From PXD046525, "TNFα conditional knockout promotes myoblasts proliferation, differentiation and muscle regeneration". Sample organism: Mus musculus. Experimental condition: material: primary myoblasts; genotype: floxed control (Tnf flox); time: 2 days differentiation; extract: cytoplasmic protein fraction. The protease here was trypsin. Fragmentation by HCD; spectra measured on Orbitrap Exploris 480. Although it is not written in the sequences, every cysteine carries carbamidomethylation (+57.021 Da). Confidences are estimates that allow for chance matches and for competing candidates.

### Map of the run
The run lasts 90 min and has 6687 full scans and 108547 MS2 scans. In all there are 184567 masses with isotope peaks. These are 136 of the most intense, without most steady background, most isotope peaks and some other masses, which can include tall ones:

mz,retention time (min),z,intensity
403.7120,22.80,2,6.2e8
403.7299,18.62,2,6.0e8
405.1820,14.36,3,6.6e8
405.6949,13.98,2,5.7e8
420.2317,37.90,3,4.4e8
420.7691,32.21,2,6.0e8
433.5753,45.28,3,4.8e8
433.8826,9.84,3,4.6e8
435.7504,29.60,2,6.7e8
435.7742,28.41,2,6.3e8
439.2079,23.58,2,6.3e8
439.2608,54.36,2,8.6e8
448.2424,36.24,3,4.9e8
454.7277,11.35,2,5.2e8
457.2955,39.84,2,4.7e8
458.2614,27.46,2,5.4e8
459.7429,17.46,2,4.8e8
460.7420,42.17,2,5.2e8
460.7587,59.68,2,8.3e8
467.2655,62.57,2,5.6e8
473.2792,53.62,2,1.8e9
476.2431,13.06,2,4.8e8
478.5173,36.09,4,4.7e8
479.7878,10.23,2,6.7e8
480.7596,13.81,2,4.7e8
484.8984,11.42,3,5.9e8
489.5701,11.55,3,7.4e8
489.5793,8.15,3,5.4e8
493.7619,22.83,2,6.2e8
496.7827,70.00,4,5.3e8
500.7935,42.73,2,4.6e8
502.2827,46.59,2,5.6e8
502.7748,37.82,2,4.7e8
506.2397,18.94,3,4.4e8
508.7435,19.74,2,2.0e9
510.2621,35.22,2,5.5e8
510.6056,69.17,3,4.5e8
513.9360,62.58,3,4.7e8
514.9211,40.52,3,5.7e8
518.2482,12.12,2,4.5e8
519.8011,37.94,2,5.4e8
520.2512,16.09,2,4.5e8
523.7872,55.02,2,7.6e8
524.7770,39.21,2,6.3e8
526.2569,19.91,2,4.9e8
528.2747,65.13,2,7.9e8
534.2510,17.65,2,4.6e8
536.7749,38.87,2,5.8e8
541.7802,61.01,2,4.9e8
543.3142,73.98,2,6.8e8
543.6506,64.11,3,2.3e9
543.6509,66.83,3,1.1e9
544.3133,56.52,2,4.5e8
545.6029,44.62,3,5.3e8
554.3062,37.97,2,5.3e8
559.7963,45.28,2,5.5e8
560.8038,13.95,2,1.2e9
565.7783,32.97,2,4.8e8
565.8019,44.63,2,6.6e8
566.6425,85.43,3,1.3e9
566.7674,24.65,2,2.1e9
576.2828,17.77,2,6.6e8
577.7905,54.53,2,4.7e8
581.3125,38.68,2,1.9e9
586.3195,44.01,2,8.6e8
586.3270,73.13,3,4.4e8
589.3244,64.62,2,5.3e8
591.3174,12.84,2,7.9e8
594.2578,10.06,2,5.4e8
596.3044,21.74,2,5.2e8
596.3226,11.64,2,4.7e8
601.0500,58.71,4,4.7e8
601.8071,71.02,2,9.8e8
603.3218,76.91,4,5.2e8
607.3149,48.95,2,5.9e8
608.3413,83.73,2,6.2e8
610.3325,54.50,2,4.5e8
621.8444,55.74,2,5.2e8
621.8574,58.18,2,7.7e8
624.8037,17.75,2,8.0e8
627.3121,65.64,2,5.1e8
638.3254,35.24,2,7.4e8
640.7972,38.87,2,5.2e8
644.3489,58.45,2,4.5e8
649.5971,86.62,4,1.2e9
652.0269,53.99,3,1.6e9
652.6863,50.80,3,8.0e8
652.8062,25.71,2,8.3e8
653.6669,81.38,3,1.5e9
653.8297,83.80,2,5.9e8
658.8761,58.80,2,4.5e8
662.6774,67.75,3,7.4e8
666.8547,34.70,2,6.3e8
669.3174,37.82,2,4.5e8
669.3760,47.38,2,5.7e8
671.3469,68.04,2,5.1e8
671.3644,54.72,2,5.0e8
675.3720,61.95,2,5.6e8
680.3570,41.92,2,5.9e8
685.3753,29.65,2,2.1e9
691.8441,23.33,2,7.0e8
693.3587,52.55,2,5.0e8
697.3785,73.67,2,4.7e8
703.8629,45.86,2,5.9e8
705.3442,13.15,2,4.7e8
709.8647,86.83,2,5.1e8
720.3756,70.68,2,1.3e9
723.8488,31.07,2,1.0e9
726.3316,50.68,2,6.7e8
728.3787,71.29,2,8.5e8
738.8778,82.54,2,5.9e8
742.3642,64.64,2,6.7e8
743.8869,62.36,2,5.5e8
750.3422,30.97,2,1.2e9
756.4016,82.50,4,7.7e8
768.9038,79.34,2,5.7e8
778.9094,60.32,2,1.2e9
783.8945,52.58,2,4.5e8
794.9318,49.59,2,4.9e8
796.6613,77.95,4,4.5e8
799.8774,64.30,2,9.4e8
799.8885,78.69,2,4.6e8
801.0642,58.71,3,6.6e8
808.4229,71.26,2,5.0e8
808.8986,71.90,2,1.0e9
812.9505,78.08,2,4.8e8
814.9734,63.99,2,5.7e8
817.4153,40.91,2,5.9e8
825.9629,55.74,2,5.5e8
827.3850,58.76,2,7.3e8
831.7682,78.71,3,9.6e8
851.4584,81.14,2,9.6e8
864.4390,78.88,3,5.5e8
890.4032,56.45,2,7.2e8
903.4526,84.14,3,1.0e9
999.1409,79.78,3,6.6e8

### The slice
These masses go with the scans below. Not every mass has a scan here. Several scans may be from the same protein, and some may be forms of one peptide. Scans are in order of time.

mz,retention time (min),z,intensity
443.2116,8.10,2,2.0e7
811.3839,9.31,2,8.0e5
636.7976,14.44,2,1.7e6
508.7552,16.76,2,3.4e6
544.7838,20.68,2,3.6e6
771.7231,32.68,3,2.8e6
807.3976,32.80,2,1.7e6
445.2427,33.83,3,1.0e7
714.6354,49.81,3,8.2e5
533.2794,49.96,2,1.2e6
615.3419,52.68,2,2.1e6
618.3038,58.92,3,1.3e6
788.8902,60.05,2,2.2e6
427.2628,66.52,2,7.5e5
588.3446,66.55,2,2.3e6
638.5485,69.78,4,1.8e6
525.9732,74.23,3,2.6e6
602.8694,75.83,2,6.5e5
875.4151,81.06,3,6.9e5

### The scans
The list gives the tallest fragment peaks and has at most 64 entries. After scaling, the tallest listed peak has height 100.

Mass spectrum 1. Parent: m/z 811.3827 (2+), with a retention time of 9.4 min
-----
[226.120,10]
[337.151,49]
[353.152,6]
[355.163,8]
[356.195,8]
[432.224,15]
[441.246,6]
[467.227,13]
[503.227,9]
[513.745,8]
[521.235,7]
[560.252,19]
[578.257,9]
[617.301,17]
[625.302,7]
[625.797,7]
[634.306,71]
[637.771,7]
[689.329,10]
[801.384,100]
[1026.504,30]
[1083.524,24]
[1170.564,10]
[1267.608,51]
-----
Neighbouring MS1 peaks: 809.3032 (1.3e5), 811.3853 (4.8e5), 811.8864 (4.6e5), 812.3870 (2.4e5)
Interpretation: EPQPSGPQPSGGAGGGGGK (90%)
Protein: Mitochondrial inner membrane m-AAA protease component AFG3L2 (Afg3l2, Q8JZQ2)
Fragment matches:
-----
[226.120,10] "internal PQ"
[337.151,49] "b3-H2O+"
[353.152,6] "unassigned"
[355.163,8] "b3+"
[356.195,8] "unassigned"
[432.224,15] "y6+"
[441.246,6] "unassigned"
[467.227,13] "internal PQPSG"
[503.227,9] "unassigned"
[513.745,8] "y13++"
[521.235,7] "b5-H2O+"
[560.252,19] "unassigned"
[578.257,9] "b6-H2O+"
[617.301,17] "y9+"
[625.302,7] "y16-H2O++"
[625.797,7] "y16-NH3++"
[634.306,71] "y16++"
[637.771,7] "unassigned"
[689.329,10] "y17-H2O++"
[801.384,100] "y11+"
[1026.504,30] "y13+"
[1083.524,24] "y14+"
[1170.564,10] "y15+"
[1267.608,51] "y16+"
-----

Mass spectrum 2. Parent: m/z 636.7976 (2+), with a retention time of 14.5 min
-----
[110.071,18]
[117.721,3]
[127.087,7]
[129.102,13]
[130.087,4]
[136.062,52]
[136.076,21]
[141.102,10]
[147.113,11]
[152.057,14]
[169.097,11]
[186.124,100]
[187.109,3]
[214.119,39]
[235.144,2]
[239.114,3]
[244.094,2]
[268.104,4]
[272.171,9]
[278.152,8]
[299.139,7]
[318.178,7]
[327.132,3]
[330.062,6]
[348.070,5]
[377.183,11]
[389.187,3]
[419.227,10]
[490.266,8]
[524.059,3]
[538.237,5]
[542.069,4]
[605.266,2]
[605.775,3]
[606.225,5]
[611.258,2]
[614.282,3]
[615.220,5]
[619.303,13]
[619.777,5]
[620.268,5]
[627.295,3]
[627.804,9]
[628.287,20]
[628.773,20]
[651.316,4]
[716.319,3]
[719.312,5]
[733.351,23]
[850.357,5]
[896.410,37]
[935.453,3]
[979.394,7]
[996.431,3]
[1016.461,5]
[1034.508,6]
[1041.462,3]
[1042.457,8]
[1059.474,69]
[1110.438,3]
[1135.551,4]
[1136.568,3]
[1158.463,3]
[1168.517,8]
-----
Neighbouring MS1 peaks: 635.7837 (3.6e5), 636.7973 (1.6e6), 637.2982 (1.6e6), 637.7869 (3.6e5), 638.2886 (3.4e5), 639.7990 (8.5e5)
Interpretation: NVYYNEATGNK (99%)
Protein: Tubulin beta-2B chain (Tubb2b, Q9CWF2)
Fragment matches:
-----
[110.071,18] "unassigned"
[117.721,3] "unassigned"
[127.087,7] "unassigned"
[129.102,13] "y1-H2O+"
[130.087,4] "y1-NH3+"
[136.062,52] "unassigned"
[136.076,21] "Y immonium"
[141.102,10] "unassigned"
[147.113,11] "y1+"
[152.057,14] "unassigned"
[169.097,11] "unassigned"
[186.124,100] "a2+"
[187.109,3] "unassigned"
[214.119,39] "b2+"
[235.144,2] "unassigned"
[239.114,3] "unassigned"
[244.094,2] "internal NE"
[268.104,4] "unassigned"
[272.171,9] "unassigned"
[278.152,8] "unassigned"
[299.139,7] "internal YY-CO"
[318.178,7] "y3+"
[327.132,3] "internal YY"
[330.062,6] "unassigned"
[348.070,5] "unassigned"
[377.183,11] "b3+"
[389.187,3] "unassigned"
[419.227,10] "y4+"
[490.266,8] "y5+"
[524.059,3] "unassigned"
[538.237,5] "unassigned"
[542.069,4] "unassigned"
[605.266,2] "unassigned"
[605.775,3] "unassigned"
[606.225,5] "unassigned"
[611.258,2] "unassigned"
[614.282,3] "unassigned"
[615.220,5] "unassigned"
[619.303,13] "y6+"
[619.777,5] "unassigned"
[620.268,5] "unassigned"
[627.295,3] "unassigned"
[627.804,9] "unassigned"
[628.287,20] "precursor-NH3++"
[628.773,20] "unassigned"
[651.316,4] "unassigned"
[716.319,3] "y7-NH3+"
[719.312,5] "unassigned"
[733.351,23] "y7+"
[850.357,5] "unassigned"
[896.410,37] "y8+"
[935.453,3] "unassigned"
[979.394,7] "unassigned"
[996.431,3] "unassigned"
[1016.461,5] "unassigned"
[1034.508,6] "unassigned"
[1041.462,3] "y9-H2O+"
[1042.457,8] "y9-NH3+"
[1059.474,69] "y9+"
[1110.438,3] "unassigned"
[1135.551,4] "unassigned"
[1136.568,3] "unassigned"
[1158.463,3] "unassigned"
[1168.517,8] "unassigned"
-----

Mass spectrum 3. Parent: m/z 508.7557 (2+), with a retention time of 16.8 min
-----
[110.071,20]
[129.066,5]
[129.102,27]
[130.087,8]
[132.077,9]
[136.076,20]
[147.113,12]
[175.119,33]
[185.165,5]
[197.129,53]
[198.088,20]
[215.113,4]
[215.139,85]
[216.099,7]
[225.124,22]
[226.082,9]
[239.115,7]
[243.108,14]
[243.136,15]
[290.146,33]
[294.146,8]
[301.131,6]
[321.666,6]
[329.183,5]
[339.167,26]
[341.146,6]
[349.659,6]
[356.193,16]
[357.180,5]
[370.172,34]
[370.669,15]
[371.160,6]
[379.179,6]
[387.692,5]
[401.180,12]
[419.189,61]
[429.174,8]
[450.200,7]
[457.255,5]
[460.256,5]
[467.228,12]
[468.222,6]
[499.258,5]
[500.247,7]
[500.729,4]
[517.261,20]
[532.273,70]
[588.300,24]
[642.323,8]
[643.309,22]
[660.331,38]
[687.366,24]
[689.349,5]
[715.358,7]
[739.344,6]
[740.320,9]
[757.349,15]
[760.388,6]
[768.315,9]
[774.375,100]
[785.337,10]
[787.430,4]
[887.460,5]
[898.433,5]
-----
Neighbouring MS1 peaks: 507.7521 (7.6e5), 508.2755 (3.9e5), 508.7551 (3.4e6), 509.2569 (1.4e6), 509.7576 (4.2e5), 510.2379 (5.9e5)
Interpretation: ELNQLEDR (99%)
Protein: Fibrillin-1 (Fbn1, Q61554)
Fragment matches:
-----
[110.071,20] "unassigned"
[129.066,5] "unassigned"
[129.102,27] "unassigned"
[130.087,8] "unassigned"
[132.077,9] "unassigned"
[136.076,20] "unassigned"
[147.113,12] "unassigned"
[175.119,33] "y1+"
[185.165,5] "unassigned"
[197.129,53] "unassigned"
[198.088,20] "unassigned"
[215.113,4] "internal NQ-CO"
[215.139,85] "a2+"
[216.099,7] "unassigned"
[225.124,22] "b2-H2O+"
[226.082,9] "unassigned"
[239.115,7] "unassigned"
[243.108,14] "internal NQ"
[243.136,15] "b2+"
[290.146,33] "y2+"
[294.146,8] "unassigned"
[301.131,6] "unassigned"
[321.666,6] "y5-H2O++"
[329.183,5] "a3+"
[339.167,26] "b3-H2O+"
[341.146,6] "unassigned"
[349.659,6] "unassigned"
[356.193,16] "internal LNQ"
[357.180,5] "b3+"
[370.172,34] "unassigned"
[370.669,15] "unassigned"
[371.160,6] "unassigned"
[379.179,6] "y6-NH3++"
[387.692,5] "y6++"
[401.180,12] "y3-H2O+"
[419.189,61] "y3+"
[429.174,8] "unassigned"
[450.200,7] "unassigned"
[457.255,5] "unassigned"
[460.256,5] "unassigned"
[467.228,12] "b4-H2O+"
[468.222,6] "unassigned"
[499.258,5] "unassigned"
[500.247,7] "precursor-NH3++"
[500.729,4] "unassigned"
[517.261,20] "unassigned"
[532.273,70] "y4+"
[588.300,24] "unassigned"
[642.323,8] "y5-H2O+"
[643.309,22] "y5-NH3+"
[660.331,38] "y5+"
[687.366,24] "unassigned"
[689.349,5] "unassigned"
[715.358,7] "unassigned"
[739.344,6] "unassigned"
[740.320,9] "unassigned"
[757.349,15] "y6-NH3+"
[760.388,6] "unassigned"
[768.315,9] "unassigned"
[774.375,100] "y6+"
[785.337,10] "unassigned"
[787.430,4] "unassigned"
[887.460,5] "y7+"
[898.433,5] "unassigned"
-----

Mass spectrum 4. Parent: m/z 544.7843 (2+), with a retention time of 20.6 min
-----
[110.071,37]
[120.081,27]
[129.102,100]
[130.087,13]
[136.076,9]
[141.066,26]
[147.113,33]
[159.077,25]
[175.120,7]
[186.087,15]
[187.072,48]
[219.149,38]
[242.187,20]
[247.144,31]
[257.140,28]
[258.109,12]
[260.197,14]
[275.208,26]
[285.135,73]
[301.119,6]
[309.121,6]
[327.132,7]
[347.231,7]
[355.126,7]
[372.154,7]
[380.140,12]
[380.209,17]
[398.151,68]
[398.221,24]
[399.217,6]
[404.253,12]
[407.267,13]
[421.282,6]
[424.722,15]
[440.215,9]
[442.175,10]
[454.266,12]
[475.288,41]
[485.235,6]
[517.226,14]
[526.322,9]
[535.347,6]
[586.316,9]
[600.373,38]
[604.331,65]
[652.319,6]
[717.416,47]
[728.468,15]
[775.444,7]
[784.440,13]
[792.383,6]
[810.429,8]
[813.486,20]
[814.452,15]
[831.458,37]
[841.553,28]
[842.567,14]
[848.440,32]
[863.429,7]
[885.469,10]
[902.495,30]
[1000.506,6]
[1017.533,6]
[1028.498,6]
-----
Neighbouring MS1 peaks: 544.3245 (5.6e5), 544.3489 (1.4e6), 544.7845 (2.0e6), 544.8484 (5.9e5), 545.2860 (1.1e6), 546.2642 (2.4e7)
Interpretation: ADANLEAGSLK (99%)
Protein: Fibrillin-1 (Fbn1, Q61554)
Fragment matches:
-----
[110.071,37] "unassigned"
[120.081,27] "unassigned"
[129.102,100] "y1-H2O+"
[130.087,13] "y1-NH3+"
[136.076,9] "unassigned"
[141.066,26] "unassigned"
[147.113,33] "y1+"
[159.077,25] "a2+"
[175.120,7] "unassigned"
[186.087,15] "unassigned"
[187.072,48] "b2+"
[219.149,38] "unassigned"
[242.187,20] "y2-H2O+"
[247.144,31] "unassigned"
[257.140,28] "unassigned"
[258.109,12] "b3+"
[260.197,14] "y2+"
[275.208,26] "unassigned"
[285.135,73] "unassigned"
[301.119,6] "unassigned"
[309.121,6] "unassigned"
[327.132,7] "unassigned"
[347.231,7] "y3+"
[355.126,7] "b4-NH3+"
[372.154,7] "b4+"
[380.140,12] "unassigned"
[380.209,17] "unassigned"
[398.151,68] "unassigned"
[398.221,24] "unassigned"
[399.217,6] "unassigned"
[404.253,12] "y4+"
[407.267,13] "unassigned"
[421.282,6] "unassigned"
[424.722,15] "unassigned"
[440.215,9] "unassigned"
[442.175,10] "unassigned"
[454.266,12] "unassigned"
[475.288,41] "y5+"
[485.235,6] "b5+"
[517.226,14] "unassigned"
[526.322,9] "unassigned"
[535.347,6] "unassigned"
[586.316,9] "y6-H2O+"
[600.373,38] "unassigned"
[604.331,65] "y6+"
[652.319,6] "unassigned"
[717.416,47] "y7+"
[728.468,15] "unassigned"
[775.444,7] "unassigned"
[784.440,13] "unassigned"
[792.383,6] "unassigned"
[810.429,8] "unassigned"
[813.486,20] "unassigned"
[814.452,15] "unassigned"
[831.458,37] "y8+"
[841.553,28] "unassigned"
[842.567,14] "unassigned"
[848.440,32] "unassigned"
[863.429,7] "unassigned"
[885.469,10] "y9-NH3+"
[902.495,30] "y9+"
[1000.506,6] "unassigned"
[1017.533,6] "unassigned"
[1028.498,6] "unassigned"
-----

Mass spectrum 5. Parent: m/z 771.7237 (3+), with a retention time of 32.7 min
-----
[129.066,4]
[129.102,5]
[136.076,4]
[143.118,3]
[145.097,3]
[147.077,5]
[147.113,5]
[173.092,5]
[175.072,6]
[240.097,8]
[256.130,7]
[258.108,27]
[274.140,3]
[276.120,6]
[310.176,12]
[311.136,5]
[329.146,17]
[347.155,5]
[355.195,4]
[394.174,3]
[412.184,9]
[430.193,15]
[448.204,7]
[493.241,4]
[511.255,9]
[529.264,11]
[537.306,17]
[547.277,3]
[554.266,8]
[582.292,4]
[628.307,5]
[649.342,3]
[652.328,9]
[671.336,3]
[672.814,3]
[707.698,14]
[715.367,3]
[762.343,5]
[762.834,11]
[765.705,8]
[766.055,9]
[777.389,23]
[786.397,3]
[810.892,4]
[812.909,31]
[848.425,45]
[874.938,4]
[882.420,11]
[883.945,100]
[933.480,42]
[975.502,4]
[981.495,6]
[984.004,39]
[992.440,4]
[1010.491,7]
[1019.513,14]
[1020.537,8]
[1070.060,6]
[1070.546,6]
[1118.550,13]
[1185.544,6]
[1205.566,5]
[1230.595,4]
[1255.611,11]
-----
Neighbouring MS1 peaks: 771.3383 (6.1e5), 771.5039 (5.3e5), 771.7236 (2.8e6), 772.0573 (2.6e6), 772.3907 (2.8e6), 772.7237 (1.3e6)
Interpretation: SSTATVAAAGQIHHVTEN(deam)GGLYK (99%)
Protein: Serine palmitoyltransferase 2 (Sptlc2, P97363)
Fragment matches:
-----
[129.066,4] "internal AG"
[129.102,5] "y1-H2O+"
[136.076,4] "Y immonium"
[143.118,3] "unassigned"
[145.097,3] "internal TA-CO"
[147.077,5] "a2+"
[147.113,5] "y1+"
[173.092,5] "internal TA"
[175.072,6] "b2+"
[240.097,8] "unassigned"
[256.130,7] "internal TAT-H2O"
[258.108,27] "b3-H2O+"
[274.140,3] "internal TAT"
[276.120,6] "b3+"
[310.176,12] "y2+"
[311.136,5] "unassigned"
[329.146,17] "b4-H2O+"
[347.155,5] "b4+"
[355.195,4] "unassigned"
[394.174,3] "unassigned"
[412.184,9] "unassigned"
[430.193,15] "b5-H2O+"
[448.204,7] "b5+"
[493.241,4] "unassigned"
[511.255,9] "unassigned"
[529.264,11] "b6-H2O+"
[537.306,17] "y5+"
[547.277,3] "b6+"
[554.266,8] "unassigned"
[582.292,4] "unassigned"
[628.307,5] "y11++"
[649.342,3] "unassigned"
[652.328,9] "y6+"
[671.336,3] "b8-H2O+"
[672.814,3] "unassigned"
[707.698,14] "unassigned"
[715.367,3] "unassigned"
[762.343,5] "unassigned"
[762.834,11] "unassigned"
[765.705,8] "unassigned"
[766.055,9] "unassigned"
[777.389,23] "y14++"
[786.397,3] "unassigned"
[810.892,4] "unassigned"
[812.909,31] "y15++"
[848.425,45] "y16++"
[874.938,4] "y17-H2O++"
[882.420,11] "y8+"
[883.945,100] "y17++"
[933.480,42] "y18++"
[975.502,4] "unassigned"
[981.495,6] "y9+"
[984.004,39] "y19++"
[992.440,4] "unassigned"
[1010.491,7] "unassigned"
[1019.513,14] "y20++"
[1020.537,8] "unassigned"
[1070.060,6] "unassigned"
[1070.546,6] "unassigned"
[1118.550,13] "y10+"
[1185.544,6] "unassigned"
[1205.566,5] "unassigned"
[1230.595,4] "unassigned"
[1255.611,11] "y11+"
-----

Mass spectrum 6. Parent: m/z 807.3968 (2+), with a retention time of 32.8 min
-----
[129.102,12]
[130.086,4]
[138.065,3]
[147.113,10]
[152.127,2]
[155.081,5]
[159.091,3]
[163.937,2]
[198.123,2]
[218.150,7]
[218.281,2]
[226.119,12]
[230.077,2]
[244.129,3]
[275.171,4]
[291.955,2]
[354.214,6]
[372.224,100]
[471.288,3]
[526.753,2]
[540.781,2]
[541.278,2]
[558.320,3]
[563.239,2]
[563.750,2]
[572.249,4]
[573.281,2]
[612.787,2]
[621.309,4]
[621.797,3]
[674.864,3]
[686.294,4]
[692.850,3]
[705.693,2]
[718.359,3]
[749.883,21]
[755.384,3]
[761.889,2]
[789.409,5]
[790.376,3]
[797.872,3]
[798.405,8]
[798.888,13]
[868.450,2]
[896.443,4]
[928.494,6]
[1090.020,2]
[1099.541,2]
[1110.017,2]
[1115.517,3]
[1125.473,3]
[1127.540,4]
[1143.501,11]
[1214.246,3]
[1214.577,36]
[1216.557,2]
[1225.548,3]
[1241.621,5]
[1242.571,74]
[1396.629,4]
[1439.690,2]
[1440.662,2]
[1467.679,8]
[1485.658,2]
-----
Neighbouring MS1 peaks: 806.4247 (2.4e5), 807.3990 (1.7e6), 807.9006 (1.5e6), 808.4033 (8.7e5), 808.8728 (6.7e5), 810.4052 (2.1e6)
Interpretation: DNWNRPICSVPGAK (99%)
Protein: Serine palmitoyltransferase 2 (Sptlc2, P97363)
Fragment matches:
-----
[129.102,12] "y1-H2O+"
[130.086,4] "y1-NH3+"
[138.065,3] "unassigned"
[147.113,10] "y1+"
[152.127,2] "unassigned"
[155.081,5] "internal PG"
[159.091,3] "W immonium"
[163.937,2] "unassigned"
[198.123,2] "unassigned"
[218.150,7] "y2+"
[218.281,2] "unassigned"
[226.119,12] "internal PGA"
[230.077,2] "b2+"
[244.129,3] "unassigned"
[275.171,4] "y3+"
[291.955,2] "unassigned"
[354.214,6] "y4-H2O+"
[372.224,100] "y4+"
[471.288,3] "y5+"
[526.753,2] "unassigned"
[540.781,2] "unassigned"
[541.278,2] "unassigned"
[558.320,3] "y6+"
[563.239,2] "b9-H2O++"
[563.750,2] "b9-NH3++"
[572.249,4] "b9++"
[573.281,2] "unassigned"
[612.787,2] "b10-H2O++"
[621.309,4] "unassigned"
[621.797,3] "b10++"
[674.864,3] "unassigned"
[686.294,4] "b5+"
[692.850,3] "y12++"
[705.693,2] "unassigned"
[718.359,3] "y7+"
[749.883,21] "y13++"
[755.384,3] "unassigned"
[761.889,2] "unassigned"
[789.409,5] "unassigned"
[790.376,3] "unassigned"
[797.872,3] "unassigned"
[798.405,8] "precursor-H2O++"
[798.888,13] "precursor-NH3++"
[868.450,2] "unassigned"
[896.443,4] "b7+"
[928.494,6] "y9+"
[1090.020,2] "unassigned"
[1099.541,2] "unassigned"
[1110.017,2] "unassigned"
[1115.517,3] "unassigned"
[1125.473,3] "b9-H2O+"
[1127.540,4] "unassigned"
[1143.501,11] "b9+"
[1214.246,3] "unassigned"
[1214.577,36] "a10+"
[1216.557,2] "unassigned"
[1225.548,3] "b10-NH3+"
[1241.621,5] "unassigned"
[1242.571,74] "b10+"
[1396.629,4] "b12+"
[1439.690,2] "a13+"
[1440.662,2] "unassigned"
[1467.679,8] "b13+"
[1485.658,2] "unassigned"
-----

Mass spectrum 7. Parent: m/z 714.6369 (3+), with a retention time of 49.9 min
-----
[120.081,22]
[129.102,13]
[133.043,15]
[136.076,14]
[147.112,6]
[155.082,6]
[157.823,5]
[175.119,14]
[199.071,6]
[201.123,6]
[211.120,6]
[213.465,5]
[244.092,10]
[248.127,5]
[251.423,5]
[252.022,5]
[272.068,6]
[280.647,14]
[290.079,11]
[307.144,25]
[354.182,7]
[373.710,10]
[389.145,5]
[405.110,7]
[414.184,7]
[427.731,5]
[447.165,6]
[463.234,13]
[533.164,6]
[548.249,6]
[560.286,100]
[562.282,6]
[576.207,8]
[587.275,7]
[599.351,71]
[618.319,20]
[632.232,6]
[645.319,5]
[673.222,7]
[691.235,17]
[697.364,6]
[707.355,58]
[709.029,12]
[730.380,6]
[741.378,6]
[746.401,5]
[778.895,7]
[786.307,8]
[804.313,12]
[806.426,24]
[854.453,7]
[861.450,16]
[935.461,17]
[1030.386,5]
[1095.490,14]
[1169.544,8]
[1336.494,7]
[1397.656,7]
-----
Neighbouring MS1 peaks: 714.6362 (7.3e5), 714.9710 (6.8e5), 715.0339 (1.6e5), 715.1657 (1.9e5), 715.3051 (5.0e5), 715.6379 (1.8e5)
Interpretation: GTQCEDINECEVFPGVCK (99%)
Protein: Fibrillin-1 (Fbn1, Q61554)
Fragment matches:
-----
[120.081,22] "F immonium"
[129.102,13] "y1-H2O+"
[133.043,15] "C(cam) immonium"
[136.076,14] "unassigned"
[147.112,6] "y1+"
[155.082,6] "internal PG"
[157.823,5] "unassigned"
[175.119,14] "unassigned"
[199.071,6] "unassigned"
[201.123,6] "unassigned"
[211.120,6] "unassigned"
[213.465,5] "unassigned"
[244.092,10] "internal NE"
[248.127,5] "unassigned"
[251.423,5] "unassigned"
[252.022,5] "unassigned"
[272.068,6] "internal CE-H2O"
[280.647,14] "y5++"
[290.079,11] "internal CE"
[307.144,25] "y2+"
[354.182,7] "y6++"
[373.710,10] "unassigned"
[389.145,5] "unassigned"
[405.110,7] "internal CED"
[414.184,7] "unassigned"
[427.731,5] "unassigned"
[447.165,6] "b4+"
[463.234,13] "y4+"
[533.164,6] "internal QCED"
[548.249,6] "y9++"
[560.286,100] "y5+"
[562.282,6] "unassigned"
[576.207,8] "b5+"
[587.275,7] "unassigned"
[599.351,71] "unassigned"
[618.319,20] "unassigned"
[632.232,6] "unassigned"
[645.319,5] "unassigned"
[673.222,7] "b6-H2O+"
[691.235,17] "b6+"
[697.364,6] "unassigned"
[707.355,58] "y6+"
[709.029,12] "unassigned"
[730.380,6] "unassigned"
[741.378,6] "unassigned"
[746.401,5] "unassigned"
[778.895,7] "unassigned"
[786.307,8] "b7-H2O+"
[804.313,12] "b7+"
[806.426,24] "y7+"
[854.453,7] "unassigned"
[861.450,16] "unassigned"
[935.461,17] "y8+"
[1030.386,5] "b9-NH3+"
[1095.490,14] "y9+"
[1169.544,8] "unassigned"
[1336.494,7] "b11+"
[1397.656,7] "unassigned"
-----

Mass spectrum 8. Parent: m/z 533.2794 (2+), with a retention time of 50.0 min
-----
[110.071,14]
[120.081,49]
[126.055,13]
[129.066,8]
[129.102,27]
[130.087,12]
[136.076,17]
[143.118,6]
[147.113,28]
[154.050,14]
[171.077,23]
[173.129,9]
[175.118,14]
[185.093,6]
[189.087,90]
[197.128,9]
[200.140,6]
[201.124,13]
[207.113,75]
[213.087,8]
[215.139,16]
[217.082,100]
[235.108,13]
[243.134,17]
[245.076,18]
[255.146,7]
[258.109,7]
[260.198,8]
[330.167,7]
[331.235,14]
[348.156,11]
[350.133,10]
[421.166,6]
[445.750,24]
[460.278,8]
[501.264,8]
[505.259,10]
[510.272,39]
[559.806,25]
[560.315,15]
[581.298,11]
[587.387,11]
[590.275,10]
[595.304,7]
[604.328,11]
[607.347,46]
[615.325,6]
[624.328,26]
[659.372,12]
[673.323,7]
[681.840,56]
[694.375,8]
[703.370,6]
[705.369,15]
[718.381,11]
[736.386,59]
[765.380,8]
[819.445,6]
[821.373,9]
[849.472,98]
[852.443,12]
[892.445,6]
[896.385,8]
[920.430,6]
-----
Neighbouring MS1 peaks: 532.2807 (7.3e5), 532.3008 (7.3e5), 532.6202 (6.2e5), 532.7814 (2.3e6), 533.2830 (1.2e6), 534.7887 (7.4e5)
Interpretation: SELEFEALK (99%)
Protein: WD repeat-containing protein 44 (Wdr44, Q6NVE8)
Fragment matches:
-----
[110.071,14] "unassigned"
[120.081,49] "F immonium"
[126.055,13] "unassigned"
[129.066,8] "unassigned"
[129.102,27] "y1-H2O+"
[130.087,12] "y1-NH3+"
[136.076,17] "unassigned"
[143.118,6] "unassigned"
[147.113,28] "y1+"
[154.050,14] "unassigned"
[171.077,23] "unassigned"
[173.129,9] "unassigned"
[175.118,14] "unassigned"
[185.093,6] "unassigned"
[189.087,90] "a2+"
[197.128,9] "unassigned"
[200.140,6] "unassigned"
[201.124,13] "unassigned"
[207.113,75] "unassigned"
[213.087,8] "unassigned"
[215.139,16] "internal EL-CO"
[217.082,100] "b2+"
[235.108,13] "unassigned"
[243.134,17] "internal EL"
[245.076,18] "unassigned"
[255.146,7] "unassigned"
[258.109,7] "unassigned"
[260.198,8] "y2+"
[330.167,7] "b3+"
[331.235,14] "y3+"
[348.156,11] "internal FEA"
[350.133,10] "unassigned"
[421.166,6] "unassigned"
[445.750,24] "unassigned"
[460.278,8] "y4+"
[501.264,8] "unassigned"
[505.259,10] "unassigned"
[510.272,39] "unassigned"
[559.806,25] "unassigned"
[560.315,15] "unassigned"
[581.298,11] "unassigned"
[587.387,11] "unassigned"
[590.275,10] "unassigned"
[595.304,7] "unassigned"
[604.328,11] "unassigned"
[607.347,46] "y5+"
[615.325,6] "unassigned"
[624.328,26] "unassigned"
[659.372,12] "unassigned"
[673.323,7] "unassigned"
[681.840,56] "unassigned"
[694.375,8] "unassigned"
[703.370,6] "unassigned"
[705.369,15] "unassigned"
[718.381,11] "y6-H2O+"
[736.386,59] "y6+"
[765.380,8] "unassigned"
[819.445,6] "unassigned"
[821.373,9] "unassigned"
[849.472,98] "y7+"
[852.443,12] "unassigned"
[892.445,6] "unassigned"
[896.385,8] "unassigned"
[920.430,6] "unassigned"
-----

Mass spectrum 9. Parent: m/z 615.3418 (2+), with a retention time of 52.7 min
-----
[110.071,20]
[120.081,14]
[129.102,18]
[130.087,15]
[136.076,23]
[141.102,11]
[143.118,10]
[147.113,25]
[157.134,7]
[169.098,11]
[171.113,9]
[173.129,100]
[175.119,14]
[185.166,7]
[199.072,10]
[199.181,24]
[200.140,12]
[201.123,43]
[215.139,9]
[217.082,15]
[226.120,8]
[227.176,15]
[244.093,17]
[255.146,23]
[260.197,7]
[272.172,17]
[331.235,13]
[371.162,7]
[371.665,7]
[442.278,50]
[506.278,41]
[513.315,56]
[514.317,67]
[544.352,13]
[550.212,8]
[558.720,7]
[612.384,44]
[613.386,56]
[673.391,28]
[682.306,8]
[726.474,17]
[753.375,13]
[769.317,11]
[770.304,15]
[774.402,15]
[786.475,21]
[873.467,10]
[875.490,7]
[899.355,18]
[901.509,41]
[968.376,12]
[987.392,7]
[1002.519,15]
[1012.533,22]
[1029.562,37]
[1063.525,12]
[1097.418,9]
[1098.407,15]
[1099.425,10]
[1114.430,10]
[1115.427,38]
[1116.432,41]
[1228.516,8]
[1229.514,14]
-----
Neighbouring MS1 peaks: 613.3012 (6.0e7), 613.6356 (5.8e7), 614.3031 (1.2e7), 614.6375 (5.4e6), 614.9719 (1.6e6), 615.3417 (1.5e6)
Interpretation: SIQDIENVALK (99%)
Protein: Calcitonin gene-related peptide type 1 receptor (Calcrl, Q9R1W5)
Fragment matches:
-----
[110.071,20] "unassigned"
[120.081,14] "unassigned"
[129.102,18] "y1-H2O+"
[130.087,15] "y1-NH3+"
[136.076,23] "unassigned"
[141.102,11] "unassigned"
[143.118,10] "unassigned"
[147.113,25] "y1+"
[157.134,7] "unassigned"
[169.098,11] "unassigned"
[171.113,9] "unassigned"
[173.129,100] "a2+"
[175.119,14] "unassigned"
[185.166,7] "unassigned"
[199.072,10] "unassigned"
[199.181,24] "unassigned"
[200.140,12] "unassigned"
[201.123,43] "b2+"
[215.139,9] "unassigned"
[217.082,15] "unassigned"
[226.120,8] "unassigned"
[227.176,15] "unassigned"
[244.093,17] "unassigned"
[255.146,23] "unassigned"
[260.197,7] "y2+"
[272.172,17] "unassigned"
[331.235,13] "y3+"
[371.162,7] "unassigned"
[371.665,7] "unassigned"
[442.278,50] "unassigned"
[506.278,41] "y9-H2O++"
[513.315,56] "unassigned"
[514.317,67] "unassigned"
[544.352,13] "y5+"
[550.212,8] "unassigned"
[558.720,7] "unassigned"
[612.384,44] "unassigned"
[613.386,56] "unassigned"
[673.391,28] "y6+"
[682.306,8] "unassigned"
[726.474,17] "unassigned"
[753.375,13] "unassigned"
[769.317,11] "unassigned"
[770.304,15] "unassigned"
[774.402,15] "unassigned"
[786.475,21] "y7+"
[873.467,10] "unassigned"
[875.490,7] "unassigned"
[899.355,18] "unassigned"
[901.509,41] "y8+"
[968.376,12] "unassigned"
[987.392,7] "unassigned"
[1002.519,15] "unassigned"
[1012.533,22] "y9-NH3+"
[1029.562,37] "y9+"
[1063.525,12] "unassigned"
[1097.418,9] "unassigned"
[1098.407,15] "unassigned"
[1099.425,10] "unassigned"
[1114.430,10] "unassigned"
[1115.427,38] "unassigned"
[1116.432,41] "unassigned"
[1228.516,8] "unassigned"
[1229.514,14] "unassigned"
-----

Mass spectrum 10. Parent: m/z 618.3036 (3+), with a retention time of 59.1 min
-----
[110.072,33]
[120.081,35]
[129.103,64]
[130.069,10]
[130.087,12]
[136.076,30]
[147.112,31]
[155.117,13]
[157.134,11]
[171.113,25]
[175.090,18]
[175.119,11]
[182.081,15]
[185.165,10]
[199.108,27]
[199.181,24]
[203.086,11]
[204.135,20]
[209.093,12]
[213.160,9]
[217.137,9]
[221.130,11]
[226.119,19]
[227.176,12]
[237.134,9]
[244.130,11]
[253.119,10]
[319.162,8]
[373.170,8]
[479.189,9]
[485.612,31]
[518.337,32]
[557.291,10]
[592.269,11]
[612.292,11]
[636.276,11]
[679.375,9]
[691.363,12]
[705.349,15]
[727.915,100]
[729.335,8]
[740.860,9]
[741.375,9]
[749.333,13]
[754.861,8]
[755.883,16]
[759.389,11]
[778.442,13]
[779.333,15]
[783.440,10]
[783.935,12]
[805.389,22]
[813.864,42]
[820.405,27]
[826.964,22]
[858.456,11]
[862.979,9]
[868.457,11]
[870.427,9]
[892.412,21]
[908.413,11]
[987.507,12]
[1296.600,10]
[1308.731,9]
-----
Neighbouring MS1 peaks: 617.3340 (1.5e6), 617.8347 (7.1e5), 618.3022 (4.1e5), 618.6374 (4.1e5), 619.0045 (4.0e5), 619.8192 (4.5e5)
Interpretation: DKEALGSFIYHLCN(deam)GK (99%)
Protein: Integral membrane protein 2C (Itm2c, Q91VK4)
Fragment matches:
-----
[110.072,33] "H immonium"
[120.081,35] "F immonium"
[129.103,64] "y1-H2O+"
[130.069,10] "unassigned"
[130.087,12] "y1-NH3+"
[136.076,30] "Y immonium"
[147.112,31] "y1+"
[155.117,13] "unassigned"
[157.134,11] "unassigned"
[171.113,25] "unassigned"
[175.090,18] "unassigned"
[175.119,11] "unassigned"
[182.081,15] "unassigned"
[185.165,10] "unassigned"
[199.108,27] "unassigned"
[199.181,24] "unassigned"
[203.086,11] "unassigned"
[204.135,20] "y2+"
[209.093,12] "unassigned"
[213.160,9] "unassigned"
[217.137,9] "unassigned"
[221.130,11] "unassigned"
[226.119,19] "b2-H2O+"
[227.176,12] "unassigned"
[237.134,9] "unassigned"
[244.130,11] "b2+"
[253.119,10] "unassigned"
[319.162,8] "y3+"
[373.170,8] "b3+"
[479.189,9] "y4+"
[485.612,31] "unassigned"
[518.337,32] "unassigned"
[557.291,10] "b5+"
[592.269,11] "y5+"
[612.292,11] "precursor-H2O+++"
[636.276,11] "unassigned"
[679.375,9] "unassigned"
[691.363,12] "unassigned"
[705.349,15] "y12++"
[727.915,100] "unassigned"
[729.335,8] "y6+"
[740.860,9] "y13++"
[741.375,9] "unassigned"
[749.333,13] "unassigned"
[754.861,8] "unassigned"
[755.883,16] "unassigned"
[759.389,11] "unassigned"
[778.442,13] "unassigned"
[779.333,15] "unassigned"
[783.440,10] "unassigned"
[783.935,12] "unassigned"
[805.389,22] "y14++"
[813.864,42] "unassigned"
[820.405,27] "unassigned"
[826.964,22] "unassigned"
[858.456,11] "unassigned"
[862.979,9] "unassigned"
[868.457,11] "unassigned"
[870.427,9] "unassigned"
[892.412,21] "y7+"
[908.413,11] "unassigned"
[987.507,12] "unassigned"
[1296.600,10] "y11+"
[1308.731,9] "unassigned"
-----

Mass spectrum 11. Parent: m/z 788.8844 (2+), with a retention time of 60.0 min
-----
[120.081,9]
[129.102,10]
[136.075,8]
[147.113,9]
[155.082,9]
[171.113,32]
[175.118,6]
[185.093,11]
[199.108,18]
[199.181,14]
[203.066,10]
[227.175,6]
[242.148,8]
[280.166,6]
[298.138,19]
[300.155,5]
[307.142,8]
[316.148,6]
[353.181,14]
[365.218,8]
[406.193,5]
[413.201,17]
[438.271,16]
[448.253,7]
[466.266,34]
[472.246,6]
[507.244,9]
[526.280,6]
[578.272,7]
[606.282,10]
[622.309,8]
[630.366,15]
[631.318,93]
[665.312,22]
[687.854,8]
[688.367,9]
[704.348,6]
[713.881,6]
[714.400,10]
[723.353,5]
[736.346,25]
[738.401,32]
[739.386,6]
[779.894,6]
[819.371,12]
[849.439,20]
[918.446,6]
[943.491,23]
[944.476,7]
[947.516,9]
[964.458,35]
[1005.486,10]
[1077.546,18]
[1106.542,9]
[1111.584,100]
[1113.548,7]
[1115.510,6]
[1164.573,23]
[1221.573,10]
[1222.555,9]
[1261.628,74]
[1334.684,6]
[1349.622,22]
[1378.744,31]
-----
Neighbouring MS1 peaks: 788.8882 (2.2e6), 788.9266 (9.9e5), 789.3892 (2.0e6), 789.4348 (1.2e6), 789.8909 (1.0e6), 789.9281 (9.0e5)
Interpretation: DSLPSLDLASATSGDK (90%)
Protein: WD repeat-containing protein 44 (Wdr44, Q6NVE8)
Fragment matches:
-----
[120.081,9] "unassigned"
[129.102,10] "y1-H2O+"
[136.075,8] "unassigned"
[147.113,9] "y1+"
[155.082,9] "unassigned"
[171.113,32] "unassigned"
[175.118,6] "unassigned"
[185.093,11] "internal PS"
[199.108,18] "unassigned"
[199.181,14] "unassigned"
[203.066,10] "b2+"
[227.175,6] "unassigned"
[242.148,8] "unassigned"
[280.166,6] "unassigned"
[298.138,19] "b3-H2O+"
[300.155,5] "internal DLA"
[307.142,8] "unassigned"
[316.148,6] "b3+"
[353.181,14] "unassigned"
[365.218,8] "unassigned"
[406.193,5] "y4+"
[413.201,17] "b4+"
[438.271,16] "unassigned"
[448.253,7] "unassigned"
[466.266,34] "unassigned"
[472.246,6] "unassigned"
[507.244,9] "y5+"
[526.280,6] "unassigned"
[578.272,7] "y6+"
[606.282,10] "unassigned"
[622.309,8] "y13-H2O++"
[630.366,15] "unassigned"
[631.318,93] "y13++"
[665.312,22] "y7+"
[687.854,8] "y14++"
[688.367,9] "unassigned"
[704.348,6] "unassigned"
[713.881,6] "unassigned"
[714.400,10] "unassigned"
[723.353,5] "unassigned"
[736.346,25] "y8+"
[738.401,32] "unassigned"
[739.386,6] "unassigned"
[779.894,6] "precursor-H2O++"
[819.371,12] "unassigned"
[849.439,20] "y9+"
[918.446,6] "unassigned"
[943.491,23] "unassigned"
[944.476,7] "unassigned"
[947.516,9] "unassigned"
[964.458,35] "y10+"
[1005.486,10] "unassigned"
[1077.546,18] "y11+"
[1106.542,9] "unassigned"
[1111.584,100] "unassigned"
[1113.548,7] "unassigned"
[1115.510,6] "unassigned"
[1164.573,23] "y12+"
[1221.573,10] "unassigned"
[1222.555,9] "unassigned"
[1261.628,74] "y13+"
[1334.684,6] "unassigned"
[1349.622,22] "unassigned"
[1378.744,31] "unassigned"
-----
Probable co-eluting peptide: TPPGIPAPSEPLLCK (2+, m/z 788.93): 199.11 [b2+], 307.14 [y2+], 353.18 [b4+], 466.27 [b5+], 630.37 [y5+], 943.49 [y8+], 1111.58 [y10+], 1378.74 [y13+]

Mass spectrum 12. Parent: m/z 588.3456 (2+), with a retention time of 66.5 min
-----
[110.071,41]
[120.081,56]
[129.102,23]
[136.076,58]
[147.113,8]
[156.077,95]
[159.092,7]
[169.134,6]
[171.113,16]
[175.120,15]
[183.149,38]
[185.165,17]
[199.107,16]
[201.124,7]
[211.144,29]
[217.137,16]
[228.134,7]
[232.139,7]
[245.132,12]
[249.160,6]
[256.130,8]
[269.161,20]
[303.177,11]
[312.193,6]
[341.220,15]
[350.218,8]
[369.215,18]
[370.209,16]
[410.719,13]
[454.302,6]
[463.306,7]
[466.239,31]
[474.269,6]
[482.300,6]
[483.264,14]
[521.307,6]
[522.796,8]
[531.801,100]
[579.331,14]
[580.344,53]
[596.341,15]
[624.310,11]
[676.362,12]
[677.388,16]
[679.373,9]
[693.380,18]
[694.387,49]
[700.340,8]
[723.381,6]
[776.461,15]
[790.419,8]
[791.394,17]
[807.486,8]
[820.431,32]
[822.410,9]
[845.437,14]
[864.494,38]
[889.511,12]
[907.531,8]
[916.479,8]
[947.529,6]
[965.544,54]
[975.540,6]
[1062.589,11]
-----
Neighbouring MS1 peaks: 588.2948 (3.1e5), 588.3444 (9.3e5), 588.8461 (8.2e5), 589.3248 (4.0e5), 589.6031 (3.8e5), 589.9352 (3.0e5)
Interpretation: LPTGINPLTLH (99%)
Protein: WD repeat-containing protein 44 (Wdr44, Q6NVE8)
Fragment matches:
-----
[110.071,41] "H immonium"
[120.081,56] "unassigned"
[129.102,23] "unassigned"
[136.076,58] "unassigned"
[147.113,8] "unassigned"
[156.077,95] "y1+"
[159.092,7] "unassigned"
[169.134,6] "unassigned"
[171.113,16] "internal GI"
[175.120,15] "unassigned"
[183.149,38] "a2+"
[185.165,17] "unassigned"
[199.107,16] "internal PT"
[201.124,7] "unassigned"
[211.144,29] "b2+"
[217.137,16] "unassigned"
[228.134,7] "internal IN"
[232.139,7] "unassigned"
[245.132,12] "unassigned"
[249.160,6] "unassigned"
[256.130,8] "internal PTG"
[269.161,20] "y2+"
[303.177,11] "unassigned"
[312.193,6] "b3+"
[341.220,15] "a4+"
[350.218,8] "unassigned"
[369.215,18] "b4+"
[370.209,16] "y3+"
[410.719,13] "unassigned"
[454.302,6] "a5+"
[463.306,7] "unassigned"
[466.239,31] "unassigned"
[474.269,6] "y9-H2O++"
[482.300,6] "b5+"
[483.264,14] "unassigned"
[521.307,6] "unassigned"
[522.796,8] "y10-H2O++"
[531.801,100] "y10++"
[579.331,14] "precursor-H2O++"
[580.344,53] "y5+"
[596.341,15] "b6+"
[624.310,11] "unassigned"
[676.362,12] "b7-NH3+"
[677.388,16] "unassigned"
[679.373,9] "unassigned"
[693.380,18] "unassigned"
[694.387,49] "y6+"
[700.340,8] "unassigned"
[723.381,6] "unassigned"
[776.461,15] "unassigned"
[790.419,8] "unassigned"
[791.394,17] "unassigned"
[807.486,8] "unassigned"
[820.431,32] "unassigned"
[822.410,9] "unassigned"
[845.437,14] "unassigned"
[864.494,38] "y8+"
[889.511,12] "b9-H2O+"
[907.531,8] "b9+"
[916.479,8] "unassigned"
[947.529,6] "y9-H2O+"
[965.544,54] "y9+"
[975.540,6] "unassigned"
[1062.589,11] "y10+"
-----

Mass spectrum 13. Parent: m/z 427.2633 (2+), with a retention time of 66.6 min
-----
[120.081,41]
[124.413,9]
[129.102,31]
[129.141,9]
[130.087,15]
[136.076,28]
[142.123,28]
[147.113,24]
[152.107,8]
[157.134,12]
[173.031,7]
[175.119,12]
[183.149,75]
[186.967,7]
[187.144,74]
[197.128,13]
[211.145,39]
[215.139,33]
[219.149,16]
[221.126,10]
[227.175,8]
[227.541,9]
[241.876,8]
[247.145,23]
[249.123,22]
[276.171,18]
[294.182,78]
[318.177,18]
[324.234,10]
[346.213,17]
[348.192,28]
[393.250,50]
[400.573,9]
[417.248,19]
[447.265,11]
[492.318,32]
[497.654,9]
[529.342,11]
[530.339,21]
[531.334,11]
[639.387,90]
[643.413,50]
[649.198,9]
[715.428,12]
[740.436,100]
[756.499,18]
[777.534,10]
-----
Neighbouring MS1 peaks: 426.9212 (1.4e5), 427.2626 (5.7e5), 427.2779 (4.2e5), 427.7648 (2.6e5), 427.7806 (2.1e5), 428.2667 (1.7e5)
Interpretation: ITFVVFK (99%)
Protein: Carnitine O-palmitoyltransferase 1, liver isoform (Cpt1a, P97742)
Fragment matches:
-----
[120.081,41] "F immonium"
[124.413,9] "unassigned"
[129.102,31] "y1-H2O+"
[129.141,9] "unassigned"
[130.087,15] "y1-NH3+"
[136.076,28] "unassigned"
[142.123,28] "unassigned"
[147.113,24] "y1+"
[152.107,8] "unassigned"
[157.134,12] "unassigned"
[173.031,7] "unassigned"
[175.119,12] "unassigned"
[183.149,75] "unassigned"
[186.967,7] "unassigned"
[187.144,74] "a2+"
[197.128,13] "b2-H2O+"
[211.145,39] "unassigned"
[215.139,33] "b2+"
[219.149,16] "internal FV-CO"
[221.126,10] "unassigned"
[227.175,8] "unassigned"
[227.541,9] "unassigned"
[241.876,8] "unassigned"
[247.145,23] "internal FV"
[249.123,22] "internal TF"
[276.171,18] "y2-H2O+"
[294.182,78] "y2+"
[318.177,18] "unassigned"
[324.234,10] "unassigned"
[346.213,17] "internal FVV"
[348.192,28] "internal TFV"
[393.250,50] "y3+"
[400.573,9] "unassigned"
[417.248,19] "unassigned"
[447.265,11] "unassigned"
[492.318,32] "y4+"
[497.654,9] "unassigned"
[529.342,11] "unassigned"
[530.339,21] "unassigned"
[531.334,11] "unassigned"
[639.387,90] "y5+"
[643.413,50] "unassigned"
[649.198,9] "unassigned"
[715.428,12] "unassigned"
[740.436,100] "y6+"
[756.499,18] "unassigned"
[777.534,10] "unassigned"
-----

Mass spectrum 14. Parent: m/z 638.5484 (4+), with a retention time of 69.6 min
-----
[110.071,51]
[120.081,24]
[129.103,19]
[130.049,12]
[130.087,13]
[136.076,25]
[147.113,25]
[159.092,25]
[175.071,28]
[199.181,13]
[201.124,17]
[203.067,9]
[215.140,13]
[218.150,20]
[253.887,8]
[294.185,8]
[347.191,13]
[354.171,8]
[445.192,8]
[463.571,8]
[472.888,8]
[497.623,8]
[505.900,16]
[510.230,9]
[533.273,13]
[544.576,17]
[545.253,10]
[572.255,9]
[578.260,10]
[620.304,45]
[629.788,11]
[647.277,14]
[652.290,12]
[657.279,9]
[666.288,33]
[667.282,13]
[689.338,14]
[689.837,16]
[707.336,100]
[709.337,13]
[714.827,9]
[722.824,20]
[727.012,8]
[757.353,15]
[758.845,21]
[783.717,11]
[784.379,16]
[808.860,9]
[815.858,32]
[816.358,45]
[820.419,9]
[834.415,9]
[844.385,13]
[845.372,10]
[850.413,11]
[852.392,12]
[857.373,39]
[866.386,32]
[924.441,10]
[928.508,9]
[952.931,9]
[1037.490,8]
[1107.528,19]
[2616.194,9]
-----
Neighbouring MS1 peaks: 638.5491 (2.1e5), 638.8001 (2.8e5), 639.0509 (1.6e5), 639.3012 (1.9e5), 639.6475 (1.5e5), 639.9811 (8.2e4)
Interpretation: DSGLHHGPMFDHLADTLSSWEAK (99%)
Protein: E3 ubiquitin-protein ligase listerin (Ltn1, Q6A009)
Fragment matches:
-----
[110.071,51] "H immonium"
[120.081,24] "F immonium"
[129.103,19] "y1-H2O+"
[130.049,12] "unassigned"
[130.087,13] "y1-NH3+"
[136.076,25] "unassigned"
[147.113,25] "y1+"
[159.092,25] "W immonium"
[175.071,28] "a2+"
[199.181,13] "unassigned"
[201.124,17] "y2-NH3+"
[203.067,9] "b2+"
[215.140,13] "internal TL"
[218.150,20] "y2+"
[253.887,8] "unassigned"
[294.185,8] "unassigned"
[347.191,13] "y3+"
[354.171,8] "y6++"
[445.192,8] "unassigned"
[463.571,8] "unassigned"
[472.888,8] "unassigned"
[497.623,8] "unassigned"
[505.900,16] "b14+++"
[510.230,9] "b5+"
[533.273,13] "y4+"
[544.576,17] "unassigned"
[545.253,10] "unassigned"
[572.255,9] "unassigned"
[578.260,10] "unassigned"
[620.304,45] "y5+"
[629.788,11] "unassigned"
[647.277,14] "unassigned"
[652.290,12] "unassigned"
[657.279,9] "b12-H2O++"
[666.288,33] "b12++"
[667.282,13] "unassigned"
[689.338,14] "y6-H2O+"
[689.837,16] "unassigned"
[707.336,100] "y6+"
[709.337,13] "unassigned"
[714.827,9] "unassigned"
[722.824,20] "b13++"
[727.012,8] "y19+++"
[757.353,15] "unassigned"
[758.845,21] "unassigned"
[783.717,11] "y21+++"
[784.379,16] "unassigned"
[808.860,9] "unassigned"
[815.858,32] "b15++"
[816.358,45] "b15++ isotope"
[820.419,9] "y7+"
[834.415,9] "unassigned"
[844.385,13] "unassigned"
[845.372,10] "unassigned"
[850.413,11] "unassigned"
[852.392,12] "unassigned"
[857.373,39] "b16-H2O++"
[866.386,32] "b16++"
[924.441,10] "y16++"
[928.508,9] "unassigned"
[952.931,9] "y17++"
[1037.490,8] "unassigned"
[1107.528,19] "y10+"
[2616.194,9] "unassigned"
-----

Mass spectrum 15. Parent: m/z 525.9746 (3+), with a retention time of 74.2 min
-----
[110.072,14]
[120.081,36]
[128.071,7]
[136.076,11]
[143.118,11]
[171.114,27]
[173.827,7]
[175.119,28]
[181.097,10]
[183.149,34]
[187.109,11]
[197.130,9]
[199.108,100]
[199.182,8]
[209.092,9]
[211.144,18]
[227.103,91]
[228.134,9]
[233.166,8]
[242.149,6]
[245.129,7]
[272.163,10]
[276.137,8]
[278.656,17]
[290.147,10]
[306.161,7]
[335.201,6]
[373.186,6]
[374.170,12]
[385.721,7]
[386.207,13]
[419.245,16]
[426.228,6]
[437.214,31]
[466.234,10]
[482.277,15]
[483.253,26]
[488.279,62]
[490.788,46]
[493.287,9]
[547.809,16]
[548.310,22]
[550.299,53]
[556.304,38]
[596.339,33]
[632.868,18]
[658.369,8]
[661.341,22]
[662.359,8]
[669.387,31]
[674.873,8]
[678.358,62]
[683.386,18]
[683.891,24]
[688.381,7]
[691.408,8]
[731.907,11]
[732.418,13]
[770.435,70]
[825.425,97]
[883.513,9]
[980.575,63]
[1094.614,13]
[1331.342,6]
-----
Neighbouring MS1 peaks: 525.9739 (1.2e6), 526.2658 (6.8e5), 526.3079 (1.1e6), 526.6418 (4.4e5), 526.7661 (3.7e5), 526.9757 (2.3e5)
Relative to scan 12, this peptide measures about 400.23 Da heavier. Shared peaks include scan 12's b2+ and b6+. Moved by the same mass: scan 12's y1+ to 556.30 (y4+ here), y2+ to 669.39 (y5+ here), y3+ to 770.44 (y6+ here), y5+ to 980.58 (y8+ here), y6+ to 1094.61 (y9+ here).
Interpretation: LPTGINPLTLHIMR (99%)
Protein: WD repeat-containing protein 44 (Wdr44, Q6NVE8)
Fragment matches:
-----
[110.072,14] "H immonium"
[120.081,36] "unassigned"
[128.071,7] "unassigned"
[136.076,11] "unassigned"
[143.118,11] "unassigned"
[171.114,27] "unassigned"
[173.827,7] "unassigned"
[175.119,28] "y1+"
[181.097,10] "unassigned"
[183.149,34] "a2+"
[187.109,11] "unassigned"
[197.130,9] "unassigned"
[199.108,100] "unassigned"
[199.182,8] "unassigned"
[209.092,9] "unassigned"
[211.144,18] "b2+"
[227.103,91] "unassigned"
[228.134,9] "unassigned"
[233.166,8] "unassigned"
[242.149,6] "unassigned"
[245.129,7] "unassigned"
[272.163,10] "internal TGI"
[276.137,8] "unassigned"
[278.656,17] "y4++"
[290.147,10] "unassigned"
[306.161,7] "y2+"
[335.201,6] "y5++"
[373.186,6] "unassigned"
[374.170,12] "unassigned"
[385.721,7] "y6++"
[386.207,13] "internal TGIN"
[419.245,16] "y3+"
[426.228,6] "unassigned"
[437.214,31] "unassigned"
[466.234,10] "unassigned"
[482.277,15] "y8-NH3++"
[483.253,26] "unassigned"
[488.279,62] "y13+++"
[490.788,46] "y8++"
[493.287,9] "unassigned"
[547.809,16] "y9++"
[548.310,22] "y9++ isotope"
[550.299,53] "unassigned"
[556.304,38] "y4+"
[596.339,33] "b6+"
[632.868,18] "y11++"
[658.369,8] "unassigned"
[661.341,22] "unassigned"
[662.359,8] "unassigned"
[669.387,31] "y5+"
[674.873,8] "y12-NH3++"
[678.358,62] "unassigned"
[683.386,18] "y12++"
[683.891,24] "y12++ isotope"
[688.381,7] "unassigned"
[691.408,8] "unassigned"
[731.907,11] "y13++"
[732.418,13] "unassigned"
[770.435,70] "y6+"
[825.425,97] "unassigned"
[883.513,9] "y7+"
[980.575,63] "y8+"
[1094.614,13] "y9+"
[1331.342,6] "unassigned"
-----

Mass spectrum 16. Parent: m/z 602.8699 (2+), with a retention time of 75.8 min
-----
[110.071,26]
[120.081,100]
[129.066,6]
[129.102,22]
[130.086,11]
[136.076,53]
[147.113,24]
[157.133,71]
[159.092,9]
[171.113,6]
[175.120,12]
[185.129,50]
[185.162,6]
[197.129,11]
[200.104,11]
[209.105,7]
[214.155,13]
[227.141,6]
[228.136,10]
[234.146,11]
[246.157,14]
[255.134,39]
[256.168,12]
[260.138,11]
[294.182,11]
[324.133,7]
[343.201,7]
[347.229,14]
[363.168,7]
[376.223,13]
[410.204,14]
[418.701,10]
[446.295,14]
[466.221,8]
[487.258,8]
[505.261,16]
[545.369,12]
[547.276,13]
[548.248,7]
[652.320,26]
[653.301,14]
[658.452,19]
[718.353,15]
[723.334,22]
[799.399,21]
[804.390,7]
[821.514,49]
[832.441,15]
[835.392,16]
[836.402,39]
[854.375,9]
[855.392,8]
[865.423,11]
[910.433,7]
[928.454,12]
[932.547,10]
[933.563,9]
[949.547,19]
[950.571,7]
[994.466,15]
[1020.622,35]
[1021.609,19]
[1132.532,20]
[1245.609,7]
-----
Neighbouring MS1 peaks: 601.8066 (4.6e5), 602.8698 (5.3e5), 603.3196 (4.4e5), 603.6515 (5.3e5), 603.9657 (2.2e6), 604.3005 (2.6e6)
Interpretation: ALAQYLVVLSK (99%)
Protein: Huntingtin (Htt, P42859)
Fragment matches:
-----
[110.071,26] "unassigned"
[120.081,100] "unassigned"
[129.066,6] "unassigned"
[129.102,22] "y1-H2O+"
[130.086,11] "y1-NH3+"
[136.076,53] "Y immonium"
[147.113,24] "y1+"
[157.133,71] "a2+"
[159.092,9] "unassigned"
[171.113,6] "unassigned"
[175.120,12] "unassigned"
[185.129,50] "b2+"
[185.162,6] "unassigned"
[197.129,11] "unassigned"
[200.104,11] "unassigned"
[209.105,7] "unassigned"
[214.155,13] "unassigned"
[227.141,6] "unassigned"
[228.136,10] "unassigned"
[234.146,11] "y2+"
[246.157,14] "unassigned"
[255.134,39] "unassigned"
[256.168,12] "b3+"
[260.138,11] "unassigned"
[294.182,11] "unassigned"
[324.133,7] "unassigned"
[343.201,7] "unassigned"
[347.229,14] "y3+"
[363.168,7] "internal AQY"
[376.223,13] "internal YLV"
[410.204,14] "unassigned"
[418.701,10] "unassigned"
[446.295,14] "y4+"
[466.221,8] "unassigned"
[487.258,8] "unassigned"
[505.261,16] "unassigned"
[545.369,12] "y5+"
[547.276,13] "unassigned"
[548.248,7] "unassigned"
[652.320,26] "unassigned"
[653.301,14] "unassigned"
[658.452,19] "y6+"
[718.353,15] "unassigned"
[723.334,22] "unassigned"
[799.399,21] "unassigned"
[804.390,7] "unassigned"
[821.514,49] "y7+"
[832.441,15] "unassigned"
[835.392,16] "unassigned"
[836.402,39] "unassigned"
[854.375,9] "unassigned"
[855.392,8] "unassigned"
[865.423,11] "unassigned"
[910.433,7] "unassigned"
[928.454,12] "unassigned"
[932.547,10] "y8-NH3+"
[933.563,9] "unassigned"
[949.547,19] "unassigned"
[950.571,7] "unassigned"
[994.466,15] "unassigned"
[1020.622,35] "y9+"
[1021.609,19] "unassigned"
[1132.532,20] "unassigned"
[1245.609,7] "unassigned"
-----

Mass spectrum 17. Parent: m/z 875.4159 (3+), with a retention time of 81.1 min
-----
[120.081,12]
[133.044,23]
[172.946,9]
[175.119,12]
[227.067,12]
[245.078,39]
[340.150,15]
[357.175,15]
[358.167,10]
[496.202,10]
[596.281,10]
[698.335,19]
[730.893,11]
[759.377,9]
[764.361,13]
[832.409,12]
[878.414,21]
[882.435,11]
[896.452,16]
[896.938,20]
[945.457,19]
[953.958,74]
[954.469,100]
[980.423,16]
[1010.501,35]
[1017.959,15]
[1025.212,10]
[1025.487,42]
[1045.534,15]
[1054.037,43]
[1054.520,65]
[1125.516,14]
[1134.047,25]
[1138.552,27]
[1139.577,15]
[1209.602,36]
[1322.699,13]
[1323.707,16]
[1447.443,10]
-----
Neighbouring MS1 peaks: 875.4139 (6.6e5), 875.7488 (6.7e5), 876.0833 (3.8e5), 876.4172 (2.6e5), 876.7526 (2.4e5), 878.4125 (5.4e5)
Interpretation: EDLCSIN(deam)GAFGHLAIFNSCLQTR (90%)
Protein: E3 ubiquitin-protein ligase listerin (Ltn1, Q6A009)
Fragment matches:
-----
[120.081,12] "F immonium"
[133.044,23] "C(cam) immonium"
[172.946,9] "unassigned"
[175.119,12] "y1+"
[227.067,12] "b2-H2O+"
[245.078,39] "b2+"
[340.150,15] "b3-H2O+"
[357.175,15] "internal IN(deam)GA"
[358.167,10] "b3+"
[496.202,10] "unassigned"
[596.281,10] "unassigned"
[698.335,19] "unassigned"
[730.893,11] "unassigned"
[759.377,9] "unassigned"
[764.361,13] "y6+"
[832.409,12] "y14++"
[878.414,21] "y7+"
[882.435,11] "unassigned"
[896.452,16] "y16++"
[896.938,20] "unassigned"
[945.457,19] "y17-NH3++"
[953.958,74] "y17++"
[954.469,100] "unassigned"
[980.423,16] "unassigned"
[1010.501,35] "y18++"
[1017.959,15] "unassigned"
[1025.212,10] "unassigned"
[1025.487,42] "y8+"
[1045.534,15] "unassigned"
[1054.037,43] "y19++"
[1054.520,65] "unassigned"
[1125.516,14] "y20-NH3++"
[1134.047,25] "y20++"
[1138.552,27] "y9+"
[1139.577,15] "unassigned"
[1209.602,36] "y10+"
[1322.699,13] "y11+"
[1323.707,16] "y11+ isotope"
[1447.443,10] "unassigned"
-----

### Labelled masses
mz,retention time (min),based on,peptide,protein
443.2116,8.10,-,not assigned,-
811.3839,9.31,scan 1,EPQPSGPQPSGGAGGGGGK,Afg3l2
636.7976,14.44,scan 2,NVYYNEATGNK,Tubb2b
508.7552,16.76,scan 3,ELNQLEDR,Fbn1
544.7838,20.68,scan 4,ADANLEAGSLK,Fbn1
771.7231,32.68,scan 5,SSTATVAAAGQIHHVTEN(deam)GGLYK,Sptlc2
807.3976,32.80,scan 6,DNWNRPICSVPGAK,Sptlc2
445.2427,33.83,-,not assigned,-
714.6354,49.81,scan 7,GTQCEDINECEVFPGVCK,Fbn1
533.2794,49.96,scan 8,SELEFEALK,Wdr44
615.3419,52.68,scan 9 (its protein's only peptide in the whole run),SIQDIENVALK,Calcrl (rests on one peptide)
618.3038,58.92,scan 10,DKEALGSFIYHLCN(deam)GK,Itm2c
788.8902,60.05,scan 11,DSLPSLDLASATSGDK,Wdr44
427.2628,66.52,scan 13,ITFVVFK,Cpt1a
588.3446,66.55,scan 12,LPTGINPLTLH,Wdr44
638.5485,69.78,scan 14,DSGLHHGPMFDHLADTLSSWEAK,Ltn1
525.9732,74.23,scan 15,LPTGINPLTLHIMR,Wdr44
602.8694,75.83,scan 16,ALAQYLVVLSK,Htt
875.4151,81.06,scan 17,EDLCSIN(deam)GAFGHLAIFNSCLQTR,Ltn1

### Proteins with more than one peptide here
- Scans 3, 4 and 7: 3 peptides of Fibrillin-1 (Fbn1, Q61554). These scans cover residues 25-35, 907-924 and 2843-2850 of its 2873 residues.
- Scans 5 and 6: 2 peptides of Serine palmitoyltransferase 2 (Sptlc2, P97363). These scans cover residues 32-54 and 130-143 of its 560 residues.
- Scans 8, 11, 12 and 15: 4 peptides of WD repeat-containing protein 44 (Wdr44, Q6NVE8). These scans cover residues 264-272, 301-316 and 379-392 of its 915 residues.
- Scans 14 and 17: 2 peptides of E3 ubiquitin-protein ligase listerin (Ltn1, Q6A009). These scans cover residues 448-470 and 1155-1177 of its 1767 residues.